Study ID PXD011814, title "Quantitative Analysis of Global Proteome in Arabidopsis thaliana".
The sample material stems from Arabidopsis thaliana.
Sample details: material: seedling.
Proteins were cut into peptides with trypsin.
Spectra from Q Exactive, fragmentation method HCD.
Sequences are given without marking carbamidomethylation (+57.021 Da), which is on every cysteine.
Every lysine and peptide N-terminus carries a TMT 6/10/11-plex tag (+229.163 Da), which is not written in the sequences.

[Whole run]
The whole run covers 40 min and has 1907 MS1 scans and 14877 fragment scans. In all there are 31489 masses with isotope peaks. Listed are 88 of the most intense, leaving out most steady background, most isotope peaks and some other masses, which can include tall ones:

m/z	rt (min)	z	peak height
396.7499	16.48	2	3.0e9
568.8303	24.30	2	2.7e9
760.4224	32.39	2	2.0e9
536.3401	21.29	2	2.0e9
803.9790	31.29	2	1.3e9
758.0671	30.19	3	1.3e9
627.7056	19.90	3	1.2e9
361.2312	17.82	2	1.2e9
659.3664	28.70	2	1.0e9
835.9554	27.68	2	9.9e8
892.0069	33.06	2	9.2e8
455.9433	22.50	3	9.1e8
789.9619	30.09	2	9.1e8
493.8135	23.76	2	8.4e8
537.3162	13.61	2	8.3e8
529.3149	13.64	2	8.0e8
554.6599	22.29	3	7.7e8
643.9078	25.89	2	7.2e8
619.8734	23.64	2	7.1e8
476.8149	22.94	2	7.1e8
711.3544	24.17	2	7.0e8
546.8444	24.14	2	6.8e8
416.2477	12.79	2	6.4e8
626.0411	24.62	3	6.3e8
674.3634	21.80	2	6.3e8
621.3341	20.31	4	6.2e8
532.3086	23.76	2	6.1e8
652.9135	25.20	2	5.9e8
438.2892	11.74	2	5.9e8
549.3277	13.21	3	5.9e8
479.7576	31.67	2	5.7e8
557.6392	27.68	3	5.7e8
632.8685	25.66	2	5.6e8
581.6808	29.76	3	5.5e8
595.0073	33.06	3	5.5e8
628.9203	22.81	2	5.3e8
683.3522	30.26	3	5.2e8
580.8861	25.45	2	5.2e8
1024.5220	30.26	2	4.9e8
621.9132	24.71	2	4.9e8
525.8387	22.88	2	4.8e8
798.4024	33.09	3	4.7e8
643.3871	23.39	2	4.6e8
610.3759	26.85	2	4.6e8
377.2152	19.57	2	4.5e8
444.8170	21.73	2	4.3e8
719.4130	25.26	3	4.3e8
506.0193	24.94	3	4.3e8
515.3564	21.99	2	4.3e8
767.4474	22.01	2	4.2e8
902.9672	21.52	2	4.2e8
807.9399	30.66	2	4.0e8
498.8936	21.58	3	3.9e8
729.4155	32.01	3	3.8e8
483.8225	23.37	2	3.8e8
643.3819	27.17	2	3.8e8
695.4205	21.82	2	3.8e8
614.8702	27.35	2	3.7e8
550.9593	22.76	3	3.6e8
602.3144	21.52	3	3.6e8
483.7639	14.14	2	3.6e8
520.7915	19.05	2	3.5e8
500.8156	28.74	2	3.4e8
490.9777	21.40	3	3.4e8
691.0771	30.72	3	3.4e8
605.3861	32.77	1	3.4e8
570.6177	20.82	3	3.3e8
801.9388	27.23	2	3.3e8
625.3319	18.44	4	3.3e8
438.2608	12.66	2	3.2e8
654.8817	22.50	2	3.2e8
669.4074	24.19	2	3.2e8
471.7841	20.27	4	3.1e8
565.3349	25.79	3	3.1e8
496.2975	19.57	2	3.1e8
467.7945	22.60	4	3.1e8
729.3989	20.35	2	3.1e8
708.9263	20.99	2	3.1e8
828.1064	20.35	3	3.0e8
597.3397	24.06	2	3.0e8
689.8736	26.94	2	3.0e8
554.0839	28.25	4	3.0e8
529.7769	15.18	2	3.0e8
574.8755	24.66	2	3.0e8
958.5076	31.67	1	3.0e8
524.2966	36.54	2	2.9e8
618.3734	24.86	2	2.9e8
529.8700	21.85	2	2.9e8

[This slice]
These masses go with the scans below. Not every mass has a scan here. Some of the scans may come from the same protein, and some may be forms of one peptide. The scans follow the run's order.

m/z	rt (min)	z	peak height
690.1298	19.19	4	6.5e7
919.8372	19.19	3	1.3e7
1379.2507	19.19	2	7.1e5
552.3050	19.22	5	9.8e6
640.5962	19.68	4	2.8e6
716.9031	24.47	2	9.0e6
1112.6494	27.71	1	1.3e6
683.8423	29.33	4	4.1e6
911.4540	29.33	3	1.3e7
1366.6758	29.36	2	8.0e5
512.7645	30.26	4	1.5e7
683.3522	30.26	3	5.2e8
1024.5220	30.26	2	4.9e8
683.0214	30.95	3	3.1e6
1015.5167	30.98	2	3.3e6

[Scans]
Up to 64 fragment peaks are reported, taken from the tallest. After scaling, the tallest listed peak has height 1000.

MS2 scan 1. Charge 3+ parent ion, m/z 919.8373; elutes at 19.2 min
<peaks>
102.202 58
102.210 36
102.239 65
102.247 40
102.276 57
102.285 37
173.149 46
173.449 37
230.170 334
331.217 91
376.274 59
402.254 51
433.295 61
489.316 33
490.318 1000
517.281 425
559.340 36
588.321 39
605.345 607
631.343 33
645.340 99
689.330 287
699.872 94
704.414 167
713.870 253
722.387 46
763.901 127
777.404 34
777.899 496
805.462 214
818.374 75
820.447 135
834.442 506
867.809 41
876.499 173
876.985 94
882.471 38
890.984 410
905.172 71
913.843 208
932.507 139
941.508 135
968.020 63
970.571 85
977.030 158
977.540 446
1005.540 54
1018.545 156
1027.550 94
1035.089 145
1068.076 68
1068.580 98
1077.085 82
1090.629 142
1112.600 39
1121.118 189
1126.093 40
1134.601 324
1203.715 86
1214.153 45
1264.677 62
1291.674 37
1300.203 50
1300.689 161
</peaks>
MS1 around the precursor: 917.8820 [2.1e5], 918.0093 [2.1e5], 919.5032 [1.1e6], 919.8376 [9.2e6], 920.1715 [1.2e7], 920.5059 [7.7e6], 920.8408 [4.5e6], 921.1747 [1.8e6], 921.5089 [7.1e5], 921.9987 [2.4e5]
Interpreted peaks: 376.274 (y1); 433.295 (y2); 490.318 (y3); 605.345 (y4); 704.414 (y5); 805.462 (y6); 876.499 (y7); 977.540 (y8); 1090.629 (y9); 1203.715 (y10); 970.571 (y15(2+)); 1035.089 (y16(2+)); 1121.118 (y18(2+)); 1214.153 (y20(2+)); 331.217 (b1); 402.254 (b2); 517.281 (b3); 689.330 (b5); 818.374 (b6); 645.340 (b9(2+)); 713.870 (b10(2+)); 777.899 (b11(2+)); 834.442 (b12(2+)); 890.984 (b13(2+)); 941.508 (b14(2+)); 977.030 (b15(2+)); 1027.550 (b16(2+)); 1077.085 (b17(2+)); 1134.601 (b18(2+)); 588.321 (y4-17); 1112.600 (y18-17(2+)); 882.471 (b13-17(2+)); 932.507 (b14-18(2+)); 968.020 (b15-18(2+)); 1018.545 (b16-18(2+)); 1068.076 (b17-18(2+)); 1068.580 (b17-17(2+)); 1126.093 (b18-17(2+)); 913.843 (precursor-18(3+)); 230.170 (whole tag)
Matches:
1. TADGDEGGKHQLITATVN[+0.9840]GGK, probability 99%
Protein: Oxygen-evolving enhancer protein 2-1, chloroplastic (PSBP1, Q42029) (or a close relative)

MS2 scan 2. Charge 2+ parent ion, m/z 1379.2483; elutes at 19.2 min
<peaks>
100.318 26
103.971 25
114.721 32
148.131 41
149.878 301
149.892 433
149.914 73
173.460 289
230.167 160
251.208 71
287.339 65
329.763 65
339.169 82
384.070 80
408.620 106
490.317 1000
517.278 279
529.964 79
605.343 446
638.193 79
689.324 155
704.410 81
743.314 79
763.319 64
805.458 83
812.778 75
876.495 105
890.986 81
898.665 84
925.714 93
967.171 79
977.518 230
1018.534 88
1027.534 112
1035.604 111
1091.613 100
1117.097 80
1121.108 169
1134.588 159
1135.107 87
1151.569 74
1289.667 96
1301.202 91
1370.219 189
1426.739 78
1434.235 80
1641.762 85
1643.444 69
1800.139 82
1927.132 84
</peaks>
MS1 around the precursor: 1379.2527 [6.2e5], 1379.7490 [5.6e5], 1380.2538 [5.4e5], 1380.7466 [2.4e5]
The same neutral mass as scan 1, at another charge and at about the same time. The peaks in common include scan 1's b16(2+), b18(2+), y3, y4, y5, y6, y7 and y18(2+).
Interpreted peaks: 490.317 (y3); 605.343 (y4); 704.410 (y5); 805.458 (y6); 876.495 (y7); 1121.108 (y18(2+)); 517.278 (b3); 689.324 (b5); 1289.667 (b9); 1426.739 (b10); 890.986 (b13(2+)); 1027.534 (b16(2+)); 1134.588 (b18(2+)); 1018.534 (b16-18(2+)); 230.167 (whole tag)
Matches:
1. TADGDEGGKHQLITATVN[+0.9840]GGK, probability 99%
Protein: Oxygen-evolving enhancer protein 2-1, chloroplastic (PSBP1, Q42029) (or a close relative)

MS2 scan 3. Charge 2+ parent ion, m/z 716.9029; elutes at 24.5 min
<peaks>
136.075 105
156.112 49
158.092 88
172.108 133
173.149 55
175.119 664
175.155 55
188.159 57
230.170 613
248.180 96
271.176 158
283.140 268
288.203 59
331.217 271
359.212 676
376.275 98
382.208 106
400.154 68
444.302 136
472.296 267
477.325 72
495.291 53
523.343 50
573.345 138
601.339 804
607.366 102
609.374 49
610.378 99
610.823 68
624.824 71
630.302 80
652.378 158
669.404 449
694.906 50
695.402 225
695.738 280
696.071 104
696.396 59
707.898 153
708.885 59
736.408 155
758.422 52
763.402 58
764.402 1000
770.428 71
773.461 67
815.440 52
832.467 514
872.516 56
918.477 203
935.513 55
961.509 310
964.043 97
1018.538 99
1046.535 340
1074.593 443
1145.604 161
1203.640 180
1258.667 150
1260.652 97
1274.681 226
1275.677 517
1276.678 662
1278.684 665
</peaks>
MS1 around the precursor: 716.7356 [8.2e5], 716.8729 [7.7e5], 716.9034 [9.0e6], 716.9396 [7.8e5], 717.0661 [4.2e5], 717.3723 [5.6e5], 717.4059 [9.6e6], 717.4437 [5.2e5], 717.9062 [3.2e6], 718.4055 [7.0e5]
Interpreted peaks: 175.119 (y1); 288.203 (y2); 669.404 (y6); 832.467 (y7); 961.509 (y8); 1074.593 (y9); 359.212 (b1); 472.296 (b2); 601.339 (b3); 764.402 (b4); 918.477 (b6); 1046.535 (b7); 1145.604 (b8); 158.092 (y1-17); 271.176 (y2-17); 652.378 (y6-17); 815.440 (y7-17); 331.217 (a1); 444.302 (a2); 573.345 (a3); 736.408 (a4); 1018.538 (a7); 707.898 (precursor-18(2+)); 283.140 (int(PGQ)); 382.208 (int(PGQV)); 495.291 (int(PGQVL)); 136.075 (immonium Y); 230.170 (whole tag)
Matches:
1. EIEYPGQVLR, probability 99%
Protein: Oxygen-evolving enhancer protein 2-1, chloroplastic (PSBP1, Q42029)

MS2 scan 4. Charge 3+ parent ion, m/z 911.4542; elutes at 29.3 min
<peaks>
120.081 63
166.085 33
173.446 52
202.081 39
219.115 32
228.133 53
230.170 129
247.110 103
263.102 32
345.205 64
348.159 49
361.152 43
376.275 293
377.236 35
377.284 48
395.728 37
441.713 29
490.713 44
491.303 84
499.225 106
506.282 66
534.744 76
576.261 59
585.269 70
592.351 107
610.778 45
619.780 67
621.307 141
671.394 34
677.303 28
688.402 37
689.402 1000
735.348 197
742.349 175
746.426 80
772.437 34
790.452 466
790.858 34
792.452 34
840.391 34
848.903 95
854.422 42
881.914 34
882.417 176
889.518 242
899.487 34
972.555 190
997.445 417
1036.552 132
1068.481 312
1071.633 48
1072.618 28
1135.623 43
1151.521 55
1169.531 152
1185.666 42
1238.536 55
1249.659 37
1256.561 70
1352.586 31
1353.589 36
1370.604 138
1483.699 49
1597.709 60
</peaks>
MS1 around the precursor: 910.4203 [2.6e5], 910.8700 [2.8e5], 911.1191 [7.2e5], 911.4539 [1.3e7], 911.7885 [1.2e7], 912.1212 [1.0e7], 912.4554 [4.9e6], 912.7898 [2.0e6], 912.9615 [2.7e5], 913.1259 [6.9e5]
Interpreted peaks: 376.275 (y1); 491.303 (y2); 592.351 (y3); 689.402 (y4); 345.205 (y4(2+)); 790.452 (y5); 395.728 (y5(2+)); 889.518 (y6); 1036.552 (y7); 1135.623 (y8); 1249.659 (y9); 377.236 (b1); 506.282 (b2); 621.307 (b3); 735.348 (b4); 882.417 (b5); 997.445 (b6); 1068.481 (b7); 1169.531 (b8); 1256.561 (b9); 1370.604 (b10); 1483.699 (b11); 671.394 (y4-18); 772.437 (y5-18); 972.555 (y7-64); 1185.666 (y9-64); 1151.521 (b8-18); 1352.586 (b10-18); 1353.589 (b10-17); 854.422 (a5); 202.081 (int(SN)); 219.115 (int(VM[+15.9949]-28)); 228.133 (int(NL)); 247.110 (int(VM[+15.9949])); 263.102 (int(FD)); 348.159 (int(M[+15.9949]VT)); 361.152 (int(NVM[+15.9949])); 120.081 (immonium F); 230.170 (whole tag)
Matches:
1. FEDNFDATSNLNVM[+15.9949]VTPTDK, probability 99%
Protein: Oxygen-evolving enhancer protein 2-1, chloroplastic (PSBP1, Q42029)

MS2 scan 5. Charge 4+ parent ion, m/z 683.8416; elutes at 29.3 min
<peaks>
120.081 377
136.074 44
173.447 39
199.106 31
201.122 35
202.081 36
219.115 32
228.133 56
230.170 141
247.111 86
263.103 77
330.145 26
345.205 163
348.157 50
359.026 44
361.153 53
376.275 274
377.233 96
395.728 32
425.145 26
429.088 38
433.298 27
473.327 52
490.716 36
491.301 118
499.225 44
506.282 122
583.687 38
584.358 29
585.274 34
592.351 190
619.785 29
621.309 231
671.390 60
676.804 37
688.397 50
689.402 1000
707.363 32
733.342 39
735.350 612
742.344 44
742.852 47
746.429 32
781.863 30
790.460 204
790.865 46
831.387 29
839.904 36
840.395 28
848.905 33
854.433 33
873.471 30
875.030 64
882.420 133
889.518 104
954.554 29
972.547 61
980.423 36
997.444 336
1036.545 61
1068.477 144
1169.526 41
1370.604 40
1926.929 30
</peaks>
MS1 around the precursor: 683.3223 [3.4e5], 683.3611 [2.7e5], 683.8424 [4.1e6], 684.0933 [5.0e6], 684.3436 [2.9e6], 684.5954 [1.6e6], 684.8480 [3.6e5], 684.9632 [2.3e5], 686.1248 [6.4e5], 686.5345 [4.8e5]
Same neutral mass as scan 4, at another charge and at about the same time. The peaks in common include that scan's y2, y3, y4, y4(2+), y5, y5(2+), y6 and y7.
Interpreted peaks: 376.275 (y1); 491.301 (y2); 592.351 (y3); 689.402 (y4); 345.205 (y4(2+)); 790.460 (y5); 395.728 (y5(2+)); 889.518 (y6); 1036.545 (y7); 377.233 (b1); 506.282 (b2); 621.309 (b3); 735.350 (b4); 882.420 (b5); 997.444 (b6); 1068.477 (b7); 1169.526 (b8); 1370.604 (b10); 671.390 (y4-18); 980.423 (b6-17); 199.106 (int(TP)); 201.122 (int(VT)); 202.081 (int(SN)); 219.115 (int(VM[+15.9949]-28)); 228.133 (int(NL)); 247.111 (int(VM[+15.9949])); 263.103 (int(FD)); 330.145 (int(M[+15.9949]VT-18)); 348.157 (int(M[+15.9949]VT)); 361.153 (int(NVM[+15.9949])); 120.081 (immonium F); 230.170 (whole tag)
Matches:
1. FEDNFDATSNLNVM[+15.9949]VTPTDK, probability 99%
Protein: Oxygen-evolving enhancer protein 2-1, chloroplastic (PSBP1, Q42029)

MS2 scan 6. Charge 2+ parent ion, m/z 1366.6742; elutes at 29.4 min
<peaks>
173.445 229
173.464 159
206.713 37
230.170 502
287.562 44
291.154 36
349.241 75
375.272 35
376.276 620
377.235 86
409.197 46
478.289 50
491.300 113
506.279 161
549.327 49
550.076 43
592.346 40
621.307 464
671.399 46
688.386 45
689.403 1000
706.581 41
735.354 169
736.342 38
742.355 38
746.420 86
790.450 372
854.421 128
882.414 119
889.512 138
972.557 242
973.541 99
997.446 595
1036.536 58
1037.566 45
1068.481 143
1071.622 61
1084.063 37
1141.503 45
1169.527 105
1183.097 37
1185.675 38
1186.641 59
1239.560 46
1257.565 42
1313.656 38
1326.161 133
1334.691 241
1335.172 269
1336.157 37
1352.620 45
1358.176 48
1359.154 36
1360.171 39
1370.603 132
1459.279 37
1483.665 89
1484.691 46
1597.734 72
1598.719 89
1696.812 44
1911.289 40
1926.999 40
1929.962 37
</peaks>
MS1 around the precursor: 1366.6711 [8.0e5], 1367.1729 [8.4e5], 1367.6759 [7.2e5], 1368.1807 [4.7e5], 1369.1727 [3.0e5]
Same neutral mass as scan 5, in a different charge state and at about the same time. The peaks in common include that scan's b10, y1, y2, y3, y4, y5, y6 and y7.
Interpreted peaks: 376.276 (y1); 491.300 (y2); 592.346 (y3); 689.403 (y4); 790.450 (y5); 889.512 (y6); 1036.536 (y7); 377.235 (b1); 506.279 (b2); 621.307 (b3); 735.354 (b4); 882.414 (b5); 997.446 (b6); 1068.481 (b7); 1169.527 (b8); 1370.603 (b10); 1483.665 (b11); 1597.734 (b12); 1696.812 (b13); 671.399 (y4-18); 972.557 (y7-64); 1071.622 (y8-64); 349.241 (a1); 478.289 (a2); 854.421 (a5); 1358.176 (precursor-17(2+)); 230.170 (whole tag)
Matches:
1. FEDNFDATSNLNVM[+15.9949]VTPTDK, probability 99%
Protein: Oxygen-evolving enhancer protein 2-1, chloroplastic (PSBP1, Q42029)

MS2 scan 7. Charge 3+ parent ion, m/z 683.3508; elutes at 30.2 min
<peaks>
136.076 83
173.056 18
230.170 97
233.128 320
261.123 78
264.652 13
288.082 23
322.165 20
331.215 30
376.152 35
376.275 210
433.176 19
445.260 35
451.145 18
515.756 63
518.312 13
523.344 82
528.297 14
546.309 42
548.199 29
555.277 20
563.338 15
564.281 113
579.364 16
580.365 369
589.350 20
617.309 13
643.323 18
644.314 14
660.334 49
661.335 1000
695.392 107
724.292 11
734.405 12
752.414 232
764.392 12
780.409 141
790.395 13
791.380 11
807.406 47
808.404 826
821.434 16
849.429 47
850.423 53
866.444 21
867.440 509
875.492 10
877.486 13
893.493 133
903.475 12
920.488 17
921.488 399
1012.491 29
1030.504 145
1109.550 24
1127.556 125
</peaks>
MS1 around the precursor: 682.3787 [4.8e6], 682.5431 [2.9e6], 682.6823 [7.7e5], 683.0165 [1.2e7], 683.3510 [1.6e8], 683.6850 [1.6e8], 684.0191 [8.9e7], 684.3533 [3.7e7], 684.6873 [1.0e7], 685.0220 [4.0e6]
Interpreted peaks: 376.275 (y1); 523.344 (y2); 580.365 (y3); 695.392 (y4); 752.414 (y5); 867.440 (y6); 1030.504 (y7); 515.756 (y7(2+)); 1127.556 (y8); 564.281 (y8(2+)); 331.215 (b1); 445.260 (b2); 546.309 (b3); 661.335 (b4); 808.404 (b5); 921.488 (b6); 563.338 (y3-17); 734.405 (y5-18); 849.429 (y6-18); 1012.491 (y7-18); 1109.550 (y8-18); 555.277 (y8-18(2+)); 528.297 (b3-18); 643.323 (b4-18); 644.314 (b4-17); 790.395 (b5-18); 791.380 (b5-17); 903.475 (b6-18); 518.312 (a3); 780.409 (a5); 893.493 (a6); 173.056 (int(N[+0.9840]G)); 233.128 (int(PY-28)); 261.123 (int(PY)); 288.082 (int(N[+0.9840]GD)); 376.152 (int(PYN[+0.9840])); 451.145 (int(YN[+0.9840]GD)); 548.199 (int(PYN[+0.9840]GD)); 136.076 (immonium Y); 230.170 (whole tag)
Matches:
1. TNTDFLPYN[+0.9840]GDGFK, probability 99%
Protein: Oxygen-evolving enhancer protein 2-1, chloroplastic (PSBP1, Q42029)

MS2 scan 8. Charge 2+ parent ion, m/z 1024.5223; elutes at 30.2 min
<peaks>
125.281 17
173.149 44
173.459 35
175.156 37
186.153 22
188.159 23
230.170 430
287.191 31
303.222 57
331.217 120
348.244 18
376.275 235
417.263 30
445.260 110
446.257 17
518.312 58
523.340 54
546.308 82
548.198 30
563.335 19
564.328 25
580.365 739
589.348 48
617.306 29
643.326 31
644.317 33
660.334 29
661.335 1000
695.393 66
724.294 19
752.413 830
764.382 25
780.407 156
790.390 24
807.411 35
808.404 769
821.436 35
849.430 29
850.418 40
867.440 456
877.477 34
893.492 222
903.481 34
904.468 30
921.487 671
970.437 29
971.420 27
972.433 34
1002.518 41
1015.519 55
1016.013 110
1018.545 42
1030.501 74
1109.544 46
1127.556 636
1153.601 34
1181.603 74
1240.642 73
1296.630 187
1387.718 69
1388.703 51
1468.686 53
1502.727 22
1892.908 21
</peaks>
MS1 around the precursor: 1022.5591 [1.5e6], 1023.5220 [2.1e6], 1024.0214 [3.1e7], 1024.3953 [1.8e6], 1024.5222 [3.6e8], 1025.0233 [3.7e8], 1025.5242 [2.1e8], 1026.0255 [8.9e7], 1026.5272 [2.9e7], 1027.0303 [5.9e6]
Same neutral mass as scan 7, at another charge and at about the same time. The peaks in common include that scan's y1, y2, y3, y4, y5, y6, y7 and y8.
Interpreted peaks: 376.275 (y1); 523.340 (y2); 580.365 (y3); 695.393 (y4); 752.413 (y5); 867.440 (y6); 1030.501 (y7); 1127.556 (y8); 1240.642 (y9); 1387.718 (y10); 1502.727 (y11); 331.217 (b1); 445.260 (b2); 546.308 (b3); 661.335 (b4); 808.404 (b5); 921.487 (b6); 1018.545 (b7); 1181.603 (b8); 1296.630 (b9); 1468.686 (b11); 563.335 (y3-17); 849.430 (y6-18); 850.418 (y6-17); 1109.544 (y8-18); 643.326 (b4-18); 790.390 (b5-18); 903.481 (b6-18); 904.468 (b6-17); 303.222 (a1); 417.263 (a2); 518.312 (a3); 780.407 (a5); 893.492 (a6); 1153.601 (a8); 1015.519 (precursor-18(2+)); 1016.013 (precursor-17(2+)); 548.198 (int(PYN[+0.9840]GD)); 230.170 (whole tag)
Matches:
1. TNTDFLPYN[+0.9840]GDGFK, probability 99%
Protein: Oxygen-evolving enhancer protein 2-1, chloroplastic (PSBP1, Q42029)

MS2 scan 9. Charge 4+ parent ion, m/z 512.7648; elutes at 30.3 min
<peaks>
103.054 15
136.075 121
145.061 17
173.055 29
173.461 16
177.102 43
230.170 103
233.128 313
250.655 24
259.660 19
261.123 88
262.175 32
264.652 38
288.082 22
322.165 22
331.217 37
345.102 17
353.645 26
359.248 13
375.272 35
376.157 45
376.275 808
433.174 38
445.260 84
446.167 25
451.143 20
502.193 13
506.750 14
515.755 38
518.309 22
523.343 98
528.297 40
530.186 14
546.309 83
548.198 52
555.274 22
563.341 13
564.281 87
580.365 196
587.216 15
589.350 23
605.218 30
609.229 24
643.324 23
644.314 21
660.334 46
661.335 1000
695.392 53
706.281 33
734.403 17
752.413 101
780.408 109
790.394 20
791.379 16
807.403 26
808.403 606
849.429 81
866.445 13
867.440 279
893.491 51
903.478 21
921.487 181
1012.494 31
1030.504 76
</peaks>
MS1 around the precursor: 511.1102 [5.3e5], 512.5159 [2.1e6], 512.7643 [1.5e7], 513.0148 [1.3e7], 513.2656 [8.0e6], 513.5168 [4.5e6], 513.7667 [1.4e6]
Same neutral mass as scan 8, in a different charge state and at about the same time. The peaks in common include scan 8's b6, y1, y2, y3, y4, y5, y6 and y7.
Interpreted peaks: 376.275 (y1); 523.343 (y2); 262.175 (y2(2+)); 580.365 (y3); 695.392 (y4); 752.413 (y5); 867.440 (y6); 1030.504 (y7); 515.755 (y7(2+)); 564.281 (y8(2+)); 331.217 (b1); 445.260 (b2); 546.309 (b3); 661.335 (b4); 808.403 (b5); 921.487 (b6); 359.248 (y1-17); 563.341 (y3-17); 734.403 (y5-18); 849.429 (y6-18); 1012.494 (y7-18); 506.750 (y7-18(2+)); 555.274 (y8-18(2+)); 528.297 (b3-18); 643.324 (b4-18); 644.314 (b4-17); 790.394 (b5-18); 791.379 (b5-17); 903.478 (b6-18); 518.309 (a3); 780.408 (a5); 893.491 (a6); 145.061 (int(N[+0.9840]G-28)); 173.055 (int(N[+0.9840]G)); 233.128 (int(PY-28)); 261.123 (int(PY)); 288.082 (int(N[+0.9840]GD)); 345.102 (int(N[+0.9840]GDG)); 433.174 (int(PYN[+0.9840]G)); 451.143 (int(YN[+0.9840]GD)); 548.198 (int(PYN[+0.9840]GD)); 605.218 (int(PYN[+0.9840]GDG)); 136.075 (immonium Y); 230.170 (whole tag)
Matches:
1. TNTDFLPYN[+0.9840]GDGFK, probability 99%
Protein: Oxygen-evolving enhancer protein 2-1, chloroplastic (PSBP1, Q42029)

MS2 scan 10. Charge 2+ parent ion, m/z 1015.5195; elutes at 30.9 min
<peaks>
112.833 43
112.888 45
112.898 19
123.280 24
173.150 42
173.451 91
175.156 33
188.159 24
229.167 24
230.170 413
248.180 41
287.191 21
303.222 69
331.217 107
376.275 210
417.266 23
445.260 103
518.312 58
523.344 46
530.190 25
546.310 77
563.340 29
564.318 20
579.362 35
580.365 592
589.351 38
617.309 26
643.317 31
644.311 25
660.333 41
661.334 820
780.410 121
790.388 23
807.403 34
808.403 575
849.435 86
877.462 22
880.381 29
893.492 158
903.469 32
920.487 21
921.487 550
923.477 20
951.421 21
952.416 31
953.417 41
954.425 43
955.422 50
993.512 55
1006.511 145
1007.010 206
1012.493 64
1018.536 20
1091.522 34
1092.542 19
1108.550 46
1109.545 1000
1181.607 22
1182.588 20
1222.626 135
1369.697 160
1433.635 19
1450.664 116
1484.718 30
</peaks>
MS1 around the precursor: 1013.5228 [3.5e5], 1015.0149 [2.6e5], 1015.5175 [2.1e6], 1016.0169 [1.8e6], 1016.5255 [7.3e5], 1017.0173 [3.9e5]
Against scan 8, the neutral mass is about 18.01 Da lighter. Recurring here: that scan's b4, b5, b6, b7, b8, y1, y2 and y3. Moved by the same mass: that scan's b11 to 1450.664, y6 to 849.435, y7 to 1012.493, y8 to 1109.545, y9 to 1222.626.
Interpreted peaks: 376.275 (y1); 523.344 (y2); 580.365 (y3); 849.435 (y6); 1012.493 (y7); 1109.545 (y8); 1222.626 (y9); 1369.697 (y10); 1484.718 (y11); 331.217 (b1); 445.260 (b2); 546.310 (b3); 661.334 (b4); 808.403 (b5); 921.487 (b6); 1018.536 (b7); 1181.607 (b8); 1450.664 (b11); 563.340 (y3-17); 643.317 (b4-18); 644.311 (b4-17); 790.388 (b5-18); 903.469 (b6-18); 1433.635 (b11-17); 303.222 (a1); 417.266 (a2); 518.312 (a3); 780.410 (a5); 893.492 (a6); 1006.511 (precursor-18(2+)); 1007.010 (precursor-17(2+)); 530.190 (int(PYN[-17.0265]GD)); 230.170 (whole tag)
Matches:
1. TNTDFLPYN[-17.0265]GDGFK, probability 70%
Protein: Oxygen-evolving enhancer protein 2-1, chloroplastic (PSBP1, Q42029), if the peptide is right

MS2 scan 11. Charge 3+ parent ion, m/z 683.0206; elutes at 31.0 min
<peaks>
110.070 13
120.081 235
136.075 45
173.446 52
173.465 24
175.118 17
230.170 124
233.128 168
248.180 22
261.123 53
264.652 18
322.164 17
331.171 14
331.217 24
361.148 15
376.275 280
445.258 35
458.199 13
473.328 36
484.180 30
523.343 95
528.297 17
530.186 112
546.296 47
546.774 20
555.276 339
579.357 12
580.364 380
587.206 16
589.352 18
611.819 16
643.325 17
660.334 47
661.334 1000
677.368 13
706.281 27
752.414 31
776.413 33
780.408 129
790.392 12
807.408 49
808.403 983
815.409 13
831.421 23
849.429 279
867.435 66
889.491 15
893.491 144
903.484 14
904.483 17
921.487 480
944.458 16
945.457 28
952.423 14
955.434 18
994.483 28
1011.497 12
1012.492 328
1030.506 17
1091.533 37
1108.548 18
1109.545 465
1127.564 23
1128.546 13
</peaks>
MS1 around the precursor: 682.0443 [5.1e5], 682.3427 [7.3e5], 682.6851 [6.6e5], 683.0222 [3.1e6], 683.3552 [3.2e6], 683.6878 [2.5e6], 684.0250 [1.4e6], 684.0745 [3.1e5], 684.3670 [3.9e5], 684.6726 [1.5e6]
Against scan 8, this peptide measures about 0.99 Da lighter. Recurring here: scan 8's b2, b4, b5, b6, y1, y2, y3 and y5.
Interpreted peaks: 376.275 (y1); 523.343 (y2); 580.364 (y3); 752.414 (y5); 331.217 (b1); 445.258 (b2); 661.334 (b4); 808.403 (b5); 921.487 (b6); 849.429 (y6-17); 1012.492 (y7-17); 1109.545 (y8-17); 555.276 (y8-17(2+)); 611.819 (y9-17(2+)); 528.297 (b3-18); 643.325 (b4-18); 790.392 (b5-18); 903.484 (b6-18); 780.408 (a5); 893.491 (a6); 233.128 (int(PY-28)); 261.123 (int(PY)); 120.081 (immonium F); 136.075 (immonium Y); 230.170 (whole tag)
Matches:
1. TNTDFLPYNGDGFK, probability 99%
Protein: Oxygen-evolving enhancer protein 2-1, chloroplastic (PSBP1, Q42029)

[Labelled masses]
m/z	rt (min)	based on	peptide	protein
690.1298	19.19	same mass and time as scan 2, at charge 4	TADGDEGGKHQLITATVN[+0.9840]GGK	PSBP1 (or a close relative)
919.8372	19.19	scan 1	TADGDEGGKHQLITATVN[+0.9840]GGK	PSBP1 (or a close relative)
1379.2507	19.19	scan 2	TADGDEGGKHQLITATVN[+0.9840]GGK	PSBP1 (or a close relative)
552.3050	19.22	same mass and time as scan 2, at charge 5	TADGDEGGKHQLITATVN[+0.9840]GGK	PSBP1 (or a close relative)
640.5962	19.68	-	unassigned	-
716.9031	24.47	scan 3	EIEYPGQVLR	PSBP1
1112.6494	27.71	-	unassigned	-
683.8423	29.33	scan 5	FEDNFDATSNLNVM[+15.9949]VTPTDK	PSBP1
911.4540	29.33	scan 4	FEDNFDATSNLNVM[+15.9949]VTPTDK	PSBP1
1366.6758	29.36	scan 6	FEDNFDATSNLNVM[+15.9949]VTPTDK	PSBP1
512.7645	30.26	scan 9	TNTDFLPYN[+0.9840]GDGFK	PSBP1
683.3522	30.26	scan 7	TNTDFLPYN[+0.9840]GDGFK	PSBP1
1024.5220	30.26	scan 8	TNTDFLPYN[+0.9840]GDGFK	PSBP1
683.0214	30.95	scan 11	TNTDFLPYNGDGFK	PSBP1
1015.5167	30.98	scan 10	TNTDFLPYN[-17.0265]GDGFK (uncertain)	PSBP1, if the peptide is right

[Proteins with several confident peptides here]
- Scans 1, 2, 3, 4, 5, 6, 7, 8, 9 and 11: 4 peptides of Oxygen-evolving enhancer protein 2-1, chloroplastic (PSBP1, Q42029). These scans cover residues 91-104, 116-145 and 212-232 of its 263 residues. 1 of the peptides could also come from a close relative. Scan 10 may belong here too.